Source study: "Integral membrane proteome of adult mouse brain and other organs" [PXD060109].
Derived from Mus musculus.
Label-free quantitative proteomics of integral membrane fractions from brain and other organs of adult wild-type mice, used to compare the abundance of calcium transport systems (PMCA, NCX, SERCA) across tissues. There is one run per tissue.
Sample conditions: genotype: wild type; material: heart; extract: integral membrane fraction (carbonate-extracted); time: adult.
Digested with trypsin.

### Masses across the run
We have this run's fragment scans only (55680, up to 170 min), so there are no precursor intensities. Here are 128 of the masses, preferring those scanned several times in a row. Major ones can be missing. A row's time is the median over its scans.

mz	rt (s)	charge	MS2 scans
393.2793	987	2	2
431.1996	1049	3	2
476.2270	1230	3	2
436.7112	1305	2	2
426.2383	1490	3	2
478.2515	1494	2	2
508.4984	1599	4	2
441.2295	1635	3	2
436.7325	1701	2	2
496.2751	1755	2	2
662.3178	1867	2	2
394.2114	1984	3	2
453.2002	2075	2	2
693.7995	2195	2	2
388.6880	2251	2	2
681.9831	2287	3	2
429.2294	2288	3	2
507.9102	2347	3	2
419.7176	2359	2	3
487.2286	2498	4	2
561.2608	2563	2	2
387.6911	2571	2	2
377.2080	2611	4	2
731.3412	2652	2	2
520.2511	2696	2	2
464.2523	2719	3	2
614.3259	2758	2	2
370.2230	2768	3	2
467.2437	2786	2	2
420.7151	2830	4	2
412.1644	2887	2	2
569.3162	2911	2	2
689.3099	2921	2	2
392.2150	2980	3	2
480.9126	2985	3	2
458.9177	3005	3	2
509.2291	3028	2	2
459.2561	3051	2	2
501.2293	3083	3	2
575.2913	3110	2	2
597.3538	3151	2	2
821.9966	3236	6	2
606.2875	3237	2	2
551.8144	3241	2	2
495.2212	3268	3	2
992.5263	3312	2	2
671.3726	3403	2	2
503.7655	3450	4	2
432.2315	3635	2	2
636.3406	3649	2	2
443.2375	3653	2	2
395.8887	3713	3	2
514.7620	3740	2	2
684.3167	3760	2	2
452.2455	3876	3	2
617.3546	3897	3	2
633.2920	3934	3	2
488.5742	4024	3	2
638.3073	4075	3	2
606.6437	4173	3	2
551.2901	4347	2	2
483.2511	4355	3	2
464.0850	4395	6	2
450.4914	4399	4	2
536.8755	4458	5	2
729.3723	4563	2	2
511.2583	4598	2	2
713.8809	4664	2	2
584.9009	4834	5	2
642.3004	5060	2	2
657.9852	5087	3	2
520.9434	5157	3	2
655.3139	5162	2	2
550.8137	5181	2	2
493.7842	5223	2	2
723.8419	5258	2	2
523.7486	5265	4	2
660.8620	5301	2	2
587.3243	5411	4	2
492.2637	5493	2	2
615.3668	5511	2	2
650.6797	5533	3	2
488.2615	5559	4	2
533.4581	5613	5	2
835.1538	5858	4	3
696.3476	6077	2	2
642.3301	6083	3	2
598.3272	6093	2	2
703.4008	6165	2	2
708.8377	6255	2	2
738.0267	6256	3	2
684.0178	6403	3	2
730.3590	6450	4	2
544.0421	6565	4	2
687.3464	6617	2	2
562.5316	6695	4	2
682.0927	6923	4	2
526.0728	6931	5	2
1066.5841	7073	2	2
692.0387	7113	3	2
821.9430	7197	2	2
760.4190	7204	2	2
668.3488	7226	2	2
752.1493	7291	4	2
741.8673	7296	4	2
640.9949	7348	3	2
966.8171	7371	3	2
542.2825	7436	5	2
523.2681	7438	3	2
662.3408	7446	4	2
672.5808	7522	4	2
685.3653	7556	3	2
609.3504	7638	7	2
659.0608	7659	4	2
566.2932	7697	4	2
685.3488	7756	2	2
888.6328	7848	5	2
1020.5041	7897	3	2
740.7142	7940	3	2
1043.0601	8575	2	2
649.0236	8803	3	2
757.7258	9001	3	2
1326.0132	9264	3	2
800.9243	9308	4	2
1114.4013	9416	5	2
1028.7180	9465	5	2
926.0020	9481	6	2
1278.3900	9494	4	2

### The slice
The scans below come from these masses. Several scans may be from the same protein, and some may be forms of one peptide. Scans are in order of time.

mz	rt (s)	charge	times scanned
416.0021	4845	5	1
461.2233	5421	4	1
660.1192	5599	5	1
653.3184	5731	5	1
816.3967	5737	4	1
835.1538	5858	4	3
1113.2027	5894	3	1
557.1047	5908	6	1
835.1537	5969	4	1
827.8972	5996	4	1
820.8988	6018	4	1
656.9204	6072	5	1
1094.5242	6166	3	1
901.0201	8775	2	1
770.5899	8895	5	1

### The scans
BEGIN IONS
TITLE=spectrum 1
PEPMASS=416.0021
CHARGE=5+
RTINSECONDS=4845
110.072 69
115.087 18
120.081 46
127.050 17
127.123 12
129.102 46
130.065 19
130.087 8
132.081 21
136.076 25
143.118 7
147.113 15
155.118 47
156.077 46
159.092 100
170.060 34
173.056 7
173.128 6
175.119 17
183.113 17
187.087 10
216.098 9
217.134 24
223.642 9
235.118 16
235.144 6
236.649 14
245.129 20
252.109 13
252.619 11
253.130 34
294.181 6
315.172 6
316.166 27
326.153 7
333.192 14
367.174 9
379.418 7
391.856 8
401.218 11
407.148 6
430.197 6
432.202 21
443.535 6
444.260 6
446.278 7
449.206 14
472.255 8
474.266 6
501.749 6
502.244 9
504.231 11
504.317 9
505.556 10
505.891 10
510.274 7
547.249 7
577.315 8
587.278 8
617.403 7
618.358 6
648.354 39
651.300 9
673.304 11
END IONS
What it could be:
* TKPFAWGDGNHTLFHNPH (99%)
Source protein: Cytochrome c oxidase subunit 6A2, mitochondrial (Cox6a2, P43023)
Assignments:
159.09  Imm-W
110.07  Imm-H
156.08  y1
120.08  Imm-F
253.13  y2
316.17  PFA internal
235.12  y2-H2O
449.21  y12³⁺
252.62  y4²⁺
673.30  y12²⁺
504.23  y4
651.30  y5
367.17  y3
502.24  PFAW internal
391.86  y10³⁺
587.28  y10²⁺
446.28  a4
326.15  y5²⁺
474.27  b4
444.26  KPFA internal
501.75  y8²⁺
430.20  y11³⁺

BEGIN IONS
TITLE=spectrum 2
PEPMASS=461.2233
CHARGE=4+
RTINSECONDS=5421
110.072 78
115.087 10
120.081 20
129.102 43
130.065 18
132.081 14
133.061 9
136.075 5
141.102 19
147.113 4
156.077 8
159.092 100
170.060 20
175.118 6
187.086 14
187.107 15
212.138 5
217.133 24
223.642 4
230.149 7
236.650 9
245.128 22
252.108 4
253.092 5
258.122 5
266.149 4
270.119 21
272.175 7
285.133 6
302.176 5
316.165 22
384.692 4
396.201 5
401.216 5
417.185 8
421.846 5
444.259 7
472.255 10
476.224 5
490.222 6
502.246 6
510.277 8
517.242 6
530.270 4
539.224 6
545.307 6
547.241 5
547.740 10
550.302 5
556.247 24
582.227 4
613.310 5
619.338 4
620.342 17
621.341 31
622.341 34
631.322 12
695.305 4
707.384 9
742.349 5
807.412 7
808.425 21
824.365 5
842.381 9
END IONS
Relative to scan 1, this peptide measures about 234.11 Da lighter. Shifted by that mass, divided by the ion's charge: scan 1's y3 to 133.06 (y1 here), y4 to 270.12 (y2 here), y5 to 417.19 (y3 here), y8²⁺ to 384.69 (y6²⁺ here), y12²⁺ to 556.25 (y10²⁺ here).
What it could be:
* TKPFAWGDGNHTLFHN (99%)
Source protein: Cytochrome c oxidase subunit 6A2, mitochondrial (Cox6a2, P43023)
Assignments:
159.09  Imm-W
110.07  Imm-H
217.13  PF-CO internal
556.25  y10²⁺
316.17  y5²⁺
245.13  PF internal
270.12  y2
120.08  Imm-F
631.32  y5
547.74  y10-NH3²⁺
133.06  y1
417.19  y3
444.26  KPFA internal
230.15  b2
545.31  b5
285.13  FH internal
502.25  PFAW internal
253.09  y2-NH3
613.31  y5-H2O
212.14  b2-H2O
547.24  y10-H2O²⁺
258.12  AW internal
530.27  y4
384.69  y6²⁺
252.11  y2-H2O

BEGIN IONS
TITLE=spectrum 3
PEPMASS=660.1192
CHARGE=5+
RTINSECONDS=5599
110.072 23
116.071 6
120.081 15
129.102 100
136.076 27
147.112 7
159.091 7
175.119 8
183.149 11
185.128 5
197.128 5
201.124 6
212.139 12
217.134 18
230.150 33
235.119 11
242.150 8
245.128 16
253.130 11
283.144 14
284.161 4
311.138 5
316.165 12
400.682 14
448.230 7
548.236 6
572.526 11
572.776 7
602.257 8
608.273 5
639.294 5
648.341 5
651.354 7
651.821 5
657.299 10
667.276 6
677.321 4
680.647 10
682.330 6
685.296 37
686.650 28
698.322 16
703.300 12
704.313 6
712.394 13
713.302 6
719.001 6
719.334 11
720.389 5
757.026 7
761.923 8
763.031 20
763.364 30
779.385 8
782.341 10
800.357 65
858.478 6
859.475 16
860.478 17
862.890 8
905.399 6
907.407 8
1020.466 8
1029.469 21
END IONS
What it could be:
* TKPFAW[Oxidation]GDGNHTLFHNPHVNPLPTGYEHP (15%)
* TKP[Oxidation]FAWGDGNHTLFHNPHVNPLPTGYEHP (5%)
* TKPFAWGDGNHTLFHNPHVNP[Oxidation]LPTGYEHP (5%)
* TKPFAWGDGNHTLFHNP[Oxidation]HVNPLPTGYEHP (5%)
Source protein: Cytochrome c oxidase subunit 6A2, mitochondrial (Cox6a2, P43023), if the peptide is right
Assignments (top candidate):
800.36  y7
685.30  y6-H2O
230.15  b2
763.36  b20³⁺ M+1
136.08  Imm-Y
110.07  Imm-H
763.03  b20³⁺
120.08  Imm-F
400.68  y7²⁺
703.30  y6
212.14  b2-H2O
316.17  PFA internal
235.12  y2-H2O
253.13  y2
782.34  y7-H2O
602.26  y5
159.09  Imm-W
448.23  NPHV internal
116.07  y1
548.24  PTGYE internal

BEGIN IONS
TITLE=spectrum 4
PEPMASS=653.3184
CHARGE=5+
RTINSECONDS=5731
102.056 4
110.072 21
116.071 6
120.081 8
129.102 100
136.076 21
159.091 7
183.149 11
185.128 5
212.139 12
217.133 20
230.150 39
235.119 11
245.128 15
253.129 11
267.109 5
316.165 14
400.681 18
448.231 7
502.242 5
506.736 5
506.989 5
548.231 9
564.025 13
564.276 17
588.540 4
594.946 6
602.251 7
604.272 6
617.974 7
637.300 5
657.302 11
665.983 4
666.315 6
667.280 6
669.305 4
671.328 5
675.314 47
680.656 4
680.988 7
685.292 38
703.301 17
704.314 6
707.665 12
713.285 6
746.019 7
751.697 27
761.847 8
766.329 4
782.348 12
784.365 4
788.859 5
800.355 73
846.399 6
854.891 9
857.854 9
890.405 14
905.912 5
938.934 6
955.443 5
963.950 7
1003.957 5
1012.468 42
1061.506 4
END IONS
What it could be: no peptide assigned

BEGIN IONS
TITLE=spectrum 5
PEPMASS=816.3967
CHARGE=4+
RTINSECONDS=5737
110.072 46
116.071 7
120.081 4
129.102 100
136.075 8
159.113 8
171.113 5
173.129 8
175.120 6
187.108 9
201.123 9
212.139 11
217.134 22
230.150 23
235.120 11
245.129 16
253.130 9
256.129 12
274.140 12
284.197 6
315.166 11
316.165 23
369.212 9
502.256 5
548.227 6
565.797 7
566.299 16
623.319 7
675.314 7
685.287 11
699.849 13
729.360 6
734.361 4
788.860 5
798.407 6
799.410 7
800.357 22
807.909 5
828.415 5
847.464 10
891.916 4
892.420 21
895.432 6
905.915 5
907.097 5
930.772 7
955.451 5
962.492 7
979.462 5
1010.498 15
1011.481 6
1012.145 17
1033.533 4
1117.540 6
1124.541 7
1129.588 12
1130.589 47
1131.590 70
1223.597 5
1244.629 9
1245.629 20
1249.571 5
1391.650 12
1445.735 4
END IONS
What it could be:
* TKPFAWGD[Dehydrated]GNHTLFHNPHVNPLPTGYEHP (20%)
* TKPFAWGDGNHT[Dehydrated]LFHNPHVNPLPTGYEHP (10%)
Source protein: Cytochrome c oxidase subunit 6A2, mitochondrial (Cox6a2, P43023), if the peptide is right
Assignments (top candidate):
110.07  Imm-H
230.15  b2
316.17  PFA internal
800.36  y7
1010.50  y9
256.13  PTG internal
685.29  y6-H2O
235.12  y2-H2O
212.14  b2-H2O
253.13  y2
369.21  LPTG internal
136.08  Imm-Y
1124.54  y10
116.07  y1
1011.48  b18-H2O²⁺
895.43  y8-H2O
729.36  y13²⁺
1223.60  y11
979.46  y26³⁺
120.08  Imm-F

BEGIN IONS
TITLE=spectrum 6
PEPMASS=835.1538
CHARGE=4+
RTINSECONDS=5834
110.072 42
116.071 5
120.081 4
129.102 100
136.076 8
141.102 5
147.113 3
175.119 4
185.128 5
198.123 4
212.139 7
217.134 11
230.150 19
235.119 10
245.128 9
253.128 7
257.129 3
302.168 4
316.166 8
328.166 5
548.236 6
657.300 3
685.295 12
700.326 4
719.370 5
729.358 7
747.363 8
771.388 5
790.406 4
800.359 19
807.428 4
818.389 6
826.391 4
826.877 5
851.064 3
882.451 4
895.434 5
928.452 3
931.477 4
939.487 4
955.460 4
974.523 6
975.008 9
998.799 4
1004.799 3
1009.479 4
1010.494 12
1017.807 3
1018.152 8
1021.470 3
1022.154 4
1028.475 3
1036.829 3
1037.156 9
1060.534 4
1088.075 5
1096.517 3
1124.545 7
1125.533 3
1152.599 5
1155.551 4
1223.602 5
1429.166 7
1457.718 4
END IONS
What it could be:
* TKPFAWGDGNH[Carbamidomethyl]TLFHNPHVNPLPTGYEHP (30%)
* TKPFAWGDGNHTLFH[Carbamidomethyl]NPHVNPLPTGYEHP (5%)
Source protein: Cytochrome c oxidase subunit 6A2, mitochondrial (Cox6a2, P43023), if the peptide is right
Assignments (top candidate):
110.07  Imm-H
230.15  b2
800.36  y7
685.30  y6-H2O
1010.49  y9
235.12  y2-H2O
1037.16  y27³⁺ M+1
316.17  PFA internal
136.08  Imm-Y
253.13  y2
1124.55  y10
212.14  b2-H2O
729.36  y13²⁺
548.24  PTGYE internal
771.39  b7-NH3
116.07  y1
1223.60  y11
895.43  y8-H2O
120.08  Imm-F
1155.55  b20-H2O²⁺
1457.72  y13
955.46  y25³⁺
1036.83  y27³⁺
928.45  y16²⁺

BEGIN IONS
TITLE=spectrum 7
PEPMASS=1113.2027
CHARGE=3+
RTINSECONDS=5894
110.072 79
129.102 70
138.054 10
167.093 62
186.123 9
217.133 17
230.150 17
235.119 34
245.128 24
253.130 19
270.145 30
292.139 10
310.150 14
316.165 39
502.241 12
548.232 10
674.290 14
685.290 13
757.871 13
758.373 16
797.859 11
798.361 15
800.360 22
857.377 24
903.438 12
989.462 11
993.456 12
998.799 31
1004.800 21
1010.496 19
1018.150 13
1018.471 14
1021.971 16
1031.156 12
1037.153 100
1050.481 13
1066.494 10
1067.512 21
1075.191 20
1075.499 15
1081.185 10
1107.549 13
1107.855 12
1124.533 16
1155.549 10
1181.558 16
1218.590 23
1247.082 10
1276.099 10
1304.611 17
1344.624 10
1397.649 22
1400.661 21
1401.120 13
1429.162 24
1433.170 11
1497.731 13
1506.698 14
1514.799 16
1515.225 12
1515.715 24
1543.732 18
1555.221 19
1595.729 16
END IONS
What it could be:
* TKPFAWGDGNHTLFHNPH[Carbamidomethyl]VNPLPTGYEHP (20%)
* TKPFAWGDGNHTLFHNPHVNPLPTGYEH[Carbamidomethyl]P (5%)
* TKPFAWGDGNH[Carbamidomethyl]TLFHNPHVNPLPTGYEHP (5%)
* TKPFAWGDGNHTLFH[Carbamidomethyl]NPHVNPLPTGYEHP (5%)
Source protein: Cytochrome c oxidase subunit 6A2, mitochondrial (Cox6a2, P43023), if the peptide is right
Assignments (top candidate):
110.07  Imm-H
316.17  PFA internal
235.12  y2-H2O
800.36  y7
1400.66  y12-NH3
1010.50  y9
253.13  y2
230.15  b2
1124.53  y10
758.37  y13²⁺ M+1
674.29  PFAWGD internal
1497.73  y13-NH3
685.29  y6-H2O
1107.55  b19²⁺
757.87  y13²⁺
903.44  b8
1155.55  b20-H2O²⁺
548.23  PTGYE internal

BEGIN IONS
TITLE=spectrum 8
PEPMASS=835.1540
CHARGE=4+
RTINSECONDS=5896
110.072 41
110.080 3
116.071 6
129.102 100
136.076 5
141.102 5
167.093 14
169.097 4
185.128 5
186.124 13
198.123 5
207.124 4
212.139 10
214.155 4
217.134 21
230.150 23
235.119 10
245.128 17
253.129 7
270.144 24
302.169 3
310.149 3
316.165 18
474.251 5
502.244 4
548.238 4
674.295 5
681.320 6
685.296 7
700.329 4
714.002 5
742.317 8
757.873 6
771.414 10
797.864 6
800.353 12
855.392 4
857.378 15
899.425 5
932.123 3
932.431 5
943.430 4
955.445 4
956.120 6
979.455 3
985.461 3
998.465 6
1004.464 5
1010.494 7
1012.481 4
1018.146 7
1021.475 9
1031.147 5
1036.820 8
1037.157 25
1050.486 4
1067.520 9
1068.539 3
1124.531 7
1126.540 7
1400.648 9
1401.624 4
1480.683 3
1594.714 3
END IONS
What it could be:
* TKPFAWGDGNHTLFHNPH[Carbamidomethyl]VNPLPTGYEHP (30%)
Source protein: Cytochrome c oxidase subunit 6A2, mitochondrial (Cox6a2, P43023), if the peptide is right
Assignments:
110.07  Imm-H
1037.16  y27³⁺ M+1
230.15  b2
316.17  PFA internal
800.35  y7
235.12  y2-H2O
212.14  b2-H2O
1400.65  y12-NH3
1036.82  y27³⁺
1010.49  y9
685.30  y6-H2O
1124.53  y10
253.13  y2
757.87  y13²⁺
116.07  y1
674.30  PFAWGD internal
1004.46  y26³⁺
136.08  Imm-Y
502.24  PFAW internal
955.45  y25³⁺
548.24  PTGYE internal
943.43  b9-NH3

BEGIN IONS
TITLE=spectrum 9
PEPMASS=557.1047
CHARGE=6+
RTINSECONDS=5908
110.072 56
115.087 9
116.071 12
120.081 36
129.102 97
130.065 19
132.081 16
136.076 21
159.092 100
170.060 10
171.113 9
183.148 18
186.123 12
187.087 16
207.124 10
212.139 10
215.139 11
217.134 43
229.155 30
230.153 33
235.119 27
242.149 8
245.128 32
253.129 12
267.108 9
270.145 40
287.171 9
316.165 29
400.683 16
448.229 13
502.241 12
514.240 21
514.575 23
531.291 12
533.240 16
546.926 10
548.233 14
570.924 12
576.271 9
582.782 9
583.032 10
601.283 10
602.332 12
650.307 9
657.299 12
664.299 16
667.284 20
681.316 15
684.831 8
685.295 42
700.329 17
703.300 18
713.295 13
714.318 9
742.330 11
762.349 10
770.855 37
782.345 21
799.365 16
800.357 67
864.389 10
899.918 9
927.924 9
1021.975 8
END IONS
What it could be:
* TK[Carbamidomethyl]PFAWGDGNHTLFHNPHVNPLPTGYEHP (35%)
Source protein: Cytochrome c oxidase subunit 6A2, mitochondrial (Cox6a2, P43023), if the peptide is right
Assignments:
159.09  Imm-W
800.36  y7
110.07  Imm-H
685.30  y6-H2O
270.15  b2-NH3
120.08  Imm-F
316.17  PFA internal
235.12  y2-H2O
136.08  Imm-Y
782.35  y7-H2O
703.30  y6
400.68  y7²⁺
548.23  PTGYE internal
448.23  NPHV internal
602.33  b5
531.29  b4
253.13  y2
116.07  y1
502.24  PFAW internal
287.17  b2

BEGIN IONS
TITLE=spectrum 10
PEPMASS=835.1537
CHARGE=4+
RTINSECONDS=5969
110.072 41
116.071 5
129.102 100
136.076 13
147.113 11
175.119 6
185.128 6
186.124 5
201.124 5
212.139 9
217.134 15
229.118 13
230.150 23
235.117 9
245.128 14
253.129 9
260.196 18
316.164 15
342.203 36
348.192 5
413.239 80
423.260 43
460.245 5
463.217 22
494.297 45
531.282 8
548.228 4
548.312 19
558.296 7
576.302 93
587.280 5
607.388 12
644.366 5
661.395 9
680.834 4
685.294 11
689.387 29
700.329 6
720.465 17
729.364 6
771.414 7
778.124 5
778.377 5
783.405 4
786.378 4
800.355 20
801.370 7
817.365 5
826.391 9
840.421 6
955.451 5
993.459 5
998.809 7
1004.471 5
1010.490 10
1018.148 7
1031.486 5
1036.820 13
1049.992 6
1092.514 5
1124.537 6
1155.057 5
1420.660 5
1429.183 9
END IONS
What it could be:
* TKPFAWGDGNH[Carbamidomethyl]TLFHNPHVNPLPTGYEHP (20%)
* TKPFAWGDGNHTLFH[Carbamidomethyl]NPHVNPLPTGYEHP (15%)
Source protein: Cytochrome c oxidase subunit 6A2, mitochondrial (Cox6a2, P43023), if the peptide is right
Assignments (top candidate):
110.07  Imm-H
230.15  b2
800.36  y7
1036.82  y27³⁺
136.08  Imm-Y
685.29  y6-H2O
1010.49  y9
253.13  y2
235.12  y2-H2O
212.14  b2-H2O
729.36  y13²⁺
1124.54  y10
116.07  y1
955.45  y25³⁺
1004.47  y26³⁺
680.83  y12²⁺
786.38  y14²⁺

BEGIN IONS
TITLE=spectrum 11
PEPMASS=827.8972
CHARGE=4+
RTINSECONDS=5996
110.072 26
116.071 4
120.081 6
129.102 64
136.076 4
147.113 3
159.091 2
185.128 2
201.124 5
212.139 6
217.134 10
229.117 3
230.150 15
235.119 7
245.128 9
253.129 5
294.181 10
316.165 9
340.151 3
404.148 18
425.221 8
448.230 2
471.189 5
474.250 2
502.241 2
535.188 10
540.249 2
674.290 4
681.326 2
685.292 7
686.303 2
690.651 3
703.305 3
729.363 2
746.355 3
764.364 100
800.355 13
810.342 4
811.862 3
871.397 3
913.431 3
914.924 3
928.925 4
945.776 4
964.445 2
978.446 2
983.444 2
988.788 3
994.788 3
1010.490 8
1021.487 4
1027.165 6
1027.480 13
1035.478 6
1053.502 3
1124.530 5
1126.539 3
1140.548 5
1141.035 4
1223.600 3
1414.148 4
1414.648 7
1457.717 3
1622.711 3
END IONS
What it could be:
* TKPFAWGDGNHT[Formyl]LFHNPHVNPLPTGYEHP (30%)
Source protein: Cytochrome c oxidase subunit 6A2, mitochondrial (Cox6a2, P43023), if the peptide is right
Assignments:
110.07  Imm-H
230.15  b2
800.36  y7
316.17  PFA internal
1010.49  y9
685.29  y6-H2O
235.12  y2-H2O
212.14  b2-H2O
120.08  Imm-F
1124.53  y10
253.13  y2
116.07  y1
1141.04  b20-H2O²⁺
945.78  y25³⁺
136.08  Imm-Y
674.29  PFAWGD internal
703.31  y6
994.79  y26³⁺
1223.60  y11
1457.72  y13
913.43  y8
502.24  PFAW internal
159.09  Imm-W
448.23  NPHV internal
729.36  y13²⁺

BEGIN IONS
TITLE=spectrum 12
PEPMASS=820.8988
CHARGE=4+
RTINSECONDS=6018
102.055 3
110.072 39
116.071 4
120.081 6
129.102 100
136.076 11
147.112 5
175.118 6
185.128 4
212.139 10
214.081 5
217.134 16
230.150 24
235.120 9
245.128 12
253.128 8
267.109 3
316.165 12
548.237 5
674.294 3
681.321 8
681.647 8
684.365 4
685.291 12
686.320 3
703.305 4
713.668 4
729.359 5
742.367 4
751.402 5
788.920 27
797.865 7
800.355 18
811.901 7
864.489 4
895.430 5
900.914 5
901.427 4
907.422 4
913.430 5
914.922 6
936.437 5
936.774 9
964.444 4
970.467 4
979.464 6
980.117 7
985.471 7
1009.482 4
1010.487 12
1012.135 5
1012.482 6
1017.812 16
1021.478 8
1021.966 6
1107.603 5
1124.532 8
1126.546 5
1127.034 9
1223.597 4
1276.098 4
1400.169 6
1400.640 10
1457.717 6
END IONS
What it could be:
* TKPFAWGDGNHTLFHNPHVNPLPTGYEHP (90%)
Source protein: Cytochrome c oxidase subunit 6A2, mitochondrial (Cox6a2, P43023)
Assignments:
110.07  Imm-H
230.15  b2
800.36  y7
1017.81  y27³⁺
1010.49  y9
316.17  PFA internal
685.29  y6-H2O
136.08  Imm-Y
212.14  b2-H2O
1127.03  b20-H2O²⁺
235.12  y2-H2O
936.77  y25³⁺ M+1
1124.53  y10
253.13  y2
985.47  y26³⁺
120.08  Imm-F
1457.72  y13
895.43  y8-H2O
913.43  y8
729.36  y13²⁺
548.24  PTGYE internal
936.44  y25³⁺
703.31  y6
116.07  y1
1223.60  y11
674.29  PFAWGD internal
102.06  Imm-E

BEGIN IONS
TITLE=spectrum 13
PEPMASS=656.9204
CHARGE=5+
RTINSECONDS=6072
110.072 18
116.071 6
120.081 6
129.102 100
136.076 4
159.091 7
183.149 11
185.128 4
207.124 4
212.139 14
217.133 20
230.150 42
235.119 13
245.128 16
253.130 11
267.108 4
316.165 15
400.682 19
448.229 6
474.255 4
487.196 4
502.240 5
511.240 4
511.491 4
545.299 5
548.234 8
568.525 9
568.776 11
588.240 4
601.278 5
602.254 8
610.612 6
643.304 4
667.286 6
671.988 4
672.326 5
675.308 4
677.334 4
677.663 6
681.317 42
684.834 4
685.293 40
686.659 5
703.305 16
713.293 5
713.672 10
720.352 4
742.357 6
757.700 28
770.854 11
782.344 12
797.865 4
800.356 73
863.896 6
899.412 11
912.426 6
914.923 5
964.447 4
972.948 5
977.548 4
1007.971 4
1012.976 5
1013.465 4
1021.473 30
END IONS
The same neutral mass as scan 12, at another charge. The peaks in common include scan 12's b2, y1, y2, y6 and y7.
What it could be:
* TKPFAWGDGNHTLFHNPHVNPLPTGYEHP (90%)
Source protein: Cytochrome c oxidase subunit 6A2, mitochondrial (Cox6a2, P43023)
Assignments:
800.36  y7
230.15  b2
685.29  y6-H2O
757.70  b20³⁺
217.13  PF-CO internal
400.68  y7²⁺
110.07  Imm-H
245.13  PF internal
703.31  y6
316.17  PFA internal
212.14  b2-H2O
235.12  y2-H2O
782.34  y7-H2O
253.13  y2
602.25  y5
548.23  PTGYE internal
159.09  Imm-W
120.08  Imm-F
116.07  y1
912.43  b16²⁺
448.23  NPHV internal
686.66  b18³⁺
672.33  y12-NH3²⁺
487.20  GYEH internal
267.11  EH internal
136.08  Imm-Y
720.35  y13-H2O²⁺

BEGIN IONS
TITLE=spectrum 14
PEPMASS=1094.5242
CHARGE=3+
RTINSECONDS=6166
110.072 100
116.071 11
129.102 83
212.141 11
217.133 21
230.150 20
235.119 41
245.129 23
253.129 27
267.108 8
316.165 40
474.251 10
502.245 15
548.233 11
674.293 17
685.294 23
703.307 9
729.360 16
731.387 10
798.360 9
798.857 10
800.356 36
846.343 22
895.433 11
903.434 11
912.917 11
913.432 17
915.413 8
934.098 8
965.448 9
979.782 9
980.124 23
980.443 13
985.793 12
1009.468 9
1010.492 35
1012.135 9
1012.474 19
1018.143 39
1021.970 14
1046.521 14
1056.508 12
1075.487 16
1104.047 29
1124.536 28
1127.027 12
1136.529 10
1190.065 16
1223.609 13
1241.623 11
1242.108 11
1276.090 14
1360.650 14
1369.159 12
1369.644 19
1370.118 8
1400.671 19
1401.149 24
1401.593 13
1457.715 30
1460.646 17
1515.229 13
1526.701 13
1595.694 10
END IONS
Relative to scan 12, this peptide measures about 0.98 Da heavier. The peaks in common include that scan's y6, y7, y8, y9, y10, y11, y13 and y13²⁺. Shifted by that mass, divided by the ion's charge: that scan's y26³⁺ to 985.79, y27³⁺ to 1018.14.
What it could be:
* TKPFAWGDGN[Deamidated]HTLFHNPHVNPLPTGYEHP (95%)
Source protein: Cytochrome c oxidase subunit 6A2, mitochondrial (Cox6a2, P43023)
Assignments:
110.07  Imm-H
235.12  y2-H2O
316.17  PFA internal
1018.14  y27³⁺
800.36  y7
1010.49  y9
1457.72  y13
1104.05  y19²⁺
1124.54  y10
253.13  y2
245.13  PF internal
685.29  y6-H2O
217.13  PF-CO internal
230.15  b2
674.29  PFAWGD internal
913.43  y8
1190.07  y21²⁺
1075.49  b10
729.36  y13²⁺
502.25  PFAW internal
1276.09  y23²⁺
1360.65  y12
1526.70  y27²⁺
1515.23  b27²⁺
1223.61  y11
1369.16  b25²⁺
985.79  y26³⁺
912.92  b16²⁺
212.14  b2-H2O
1241.62  b22²⁺
116.07  y1
903.43  b8
548.23  PTGYE internal
895.43  y8-H2O
731.39  b6
1136.53  b20²⁺
703.31  y6
267.11  EH internal

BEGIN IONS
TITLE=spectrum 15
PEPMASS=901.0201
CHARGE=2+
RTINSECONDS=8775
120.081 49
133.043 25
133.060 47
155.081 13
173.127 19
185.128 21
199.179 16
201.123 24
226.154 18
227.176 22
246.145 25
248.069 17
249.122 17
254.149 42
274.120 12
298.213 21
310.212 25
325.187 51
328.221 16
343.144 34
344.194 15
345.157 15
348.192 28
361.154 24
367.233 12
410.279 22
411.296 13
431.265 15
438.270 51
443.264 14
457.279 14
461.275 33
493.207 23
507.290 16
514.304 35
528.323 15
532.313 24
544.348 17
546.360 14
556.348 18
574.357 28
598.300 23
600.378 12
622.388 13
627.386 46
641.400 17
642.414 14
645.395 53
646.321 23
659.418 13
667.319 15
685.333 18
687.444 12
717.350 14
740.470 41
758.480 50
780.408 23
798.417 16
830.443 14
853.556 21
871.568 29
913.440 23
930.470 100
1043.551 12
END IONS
What it could be:
* LLTFVLALPGVALC[Carbamidomethyl]SLN (99%)
Source protein: Cytochrome c oxidase subunit 6A2, mitochondrial (Cox6a2, P43023)
Assignments:
930.47  y9
325.19  PGVA internal
438.27  PGVAL internal
758.48  b7
120.08  Imm-F
133.06  y1
254.15  PGV internal
740.47  b7-H2O
343.14  LC[Carbamidomethyl]S-H2O internal
461.28  LTFV internal
871.57  b8
348.19  TFV internal
574.36  b5
133.04  Imm-C(cam)
310.21  b3-H2O
246.15  y2
361.15  LC[Carbamidomethyl]S internal
913.44  y9-NH3
598.30  PGVALC[Carbamidomethyl] internal
493.21  y4
227.18  b2
853.56  b8-H2O
298.21  LAL internal
556.35  b5-H2O
199.18  a2
328.22  b3
431.27  FVLA internal
345.16  ALC[Carbamidomethyl] internal
457.28  b4-H2O
367.23  LPGV internal
687.44  b6
1043.55  y10

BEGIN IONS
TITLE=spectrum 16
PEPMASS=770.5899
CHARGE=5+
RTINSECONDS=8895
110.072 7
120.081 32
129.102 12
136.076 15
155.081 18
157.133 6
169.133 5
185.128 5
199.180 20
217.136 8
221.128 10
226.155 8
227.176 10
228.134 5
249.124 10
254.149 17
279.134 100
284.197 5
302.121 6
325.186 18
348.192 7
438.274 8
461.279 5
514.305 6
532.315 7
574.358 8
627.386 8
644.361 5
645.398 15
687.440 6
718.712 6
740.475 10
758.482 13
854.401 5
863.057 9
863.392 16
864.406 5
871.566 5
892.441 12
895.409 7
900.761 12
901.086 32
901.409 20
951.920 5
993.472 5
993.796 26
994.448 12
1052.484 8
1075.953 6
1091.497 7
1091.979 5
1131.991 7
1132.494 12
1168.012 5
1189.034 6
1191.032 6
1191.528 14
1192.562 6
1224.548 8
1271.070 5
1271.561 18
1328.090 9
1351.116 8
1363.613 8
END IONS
Against scan 15, this peptide measures about 2047.89 Da heavier. Shared peaks include that scan's b2, b5, b6, b7 and b8.
What it could be:
* LLTFVLALPGVALC[Carbamidomethyl]SLNC[Carbamidomethyl]WMHAGHHERPEFIPY (90%)
Source protein: Cytochrome c oxidase subunit 6A2, mitochondrial (Cox6a2, P43023)
Assignments:
279.13  y2
120.08  Imm-F
199.18  a2
325.19  PGVA internal
254.15  PGV internal
136.08  Imm-Y
1191.53  y19²⁺ M+1
758.48  b7
227.18  b2
740.48  b7-H2O
438.27  PGVAL internal
574.36  b5
110.07  Imm-H
348.19  TFV internal
1191.03  y19²⁺
687.44  b6
228.13  GVA internal
993.47  y25³⁺
284.20  VLA internal
871.57  b8
1271.07  y20²⁺
461.28  LTFV internal

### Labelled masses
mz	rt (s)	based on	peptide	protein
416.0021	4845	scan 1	TKPFAWGDGNHTLFHNPH	Cox6a2
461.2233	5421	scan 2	TKPFAWGDGNHTLFHN	Cox6a2
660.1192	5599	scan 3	TKPFAW[Oxidation]GDGNHTLFHNPHVNPLPTGYEHP (only a guess)	Cox6a2, if the peptide is right
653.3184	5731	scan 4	unknown	-
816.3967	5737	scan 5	TKPFAWGD[Dehydrated]GNHTLFHNPHVNPLPTGYEHP (only a guess)	Cox6a2, if the peptide is right
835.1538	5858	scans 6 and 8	TKPFAWGDGNHTLFHNPH[Carbamidomethyl]VNPLPTGYEHP (only a guess)	Cox6a2, if the peptide is right
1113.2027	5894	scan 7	TKPFAWGDGNHTLFHNPH[Carbamidomethyl]VNPLPTGYEHP (only a guess)	Cox6a2, if the peptide is right
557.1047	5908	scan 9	TK[Carbamidomethyl]PFAWGDGNHTLFHNPHVNPLPTGYEHP (only a guess)	Cox6a2, if the peptide is right
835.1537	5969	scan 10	TKPFAWGDGNH[Carbamidomethyl]TLFHNPHVNPLPTGYEHP (only a guess)	Cox6a2, if the peptide is right
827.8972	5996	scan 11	TKPFAWGDGNHT[Formyl]LFHNPHVNPLPTGYEHP (only a guess)	Cox6a2, if the peptide is right
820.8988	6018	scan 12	TKPFAWGDGNHTLFHNPHVNPLPTGYEHP	Cox6a2
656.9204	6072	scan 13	TKPFAWGDGNHTLFHNPHVNPLPTGYEHP	Cox6a2
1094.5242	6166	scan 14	TKPFAWGDGN[Deamidated]HTLFHNPHVNPLPTGYEHP	Cox6a2
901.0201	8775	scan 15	LLTFVLALPGVALC[Carbamidomethyl]SLN	Cox6a2
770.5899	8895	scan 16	LLTFVLALPGVALC[Carbamidomethyl]SLNC[Carbamidomethyl]WMHAGHHERPEFIPY	Cox6a2

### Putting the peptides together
- Scans 1, 2, 12, 13, 14, 15 and 16: 5 peptides of Cytochrome c oxidase subunit 6A2, mitochondrial (Cox6a2, P43023). These scans cover residues 30-62 and 69-97 of its 97 residues. Scans 3, 5, 6, 7, 8, 9, 10 and 11 may belong here too.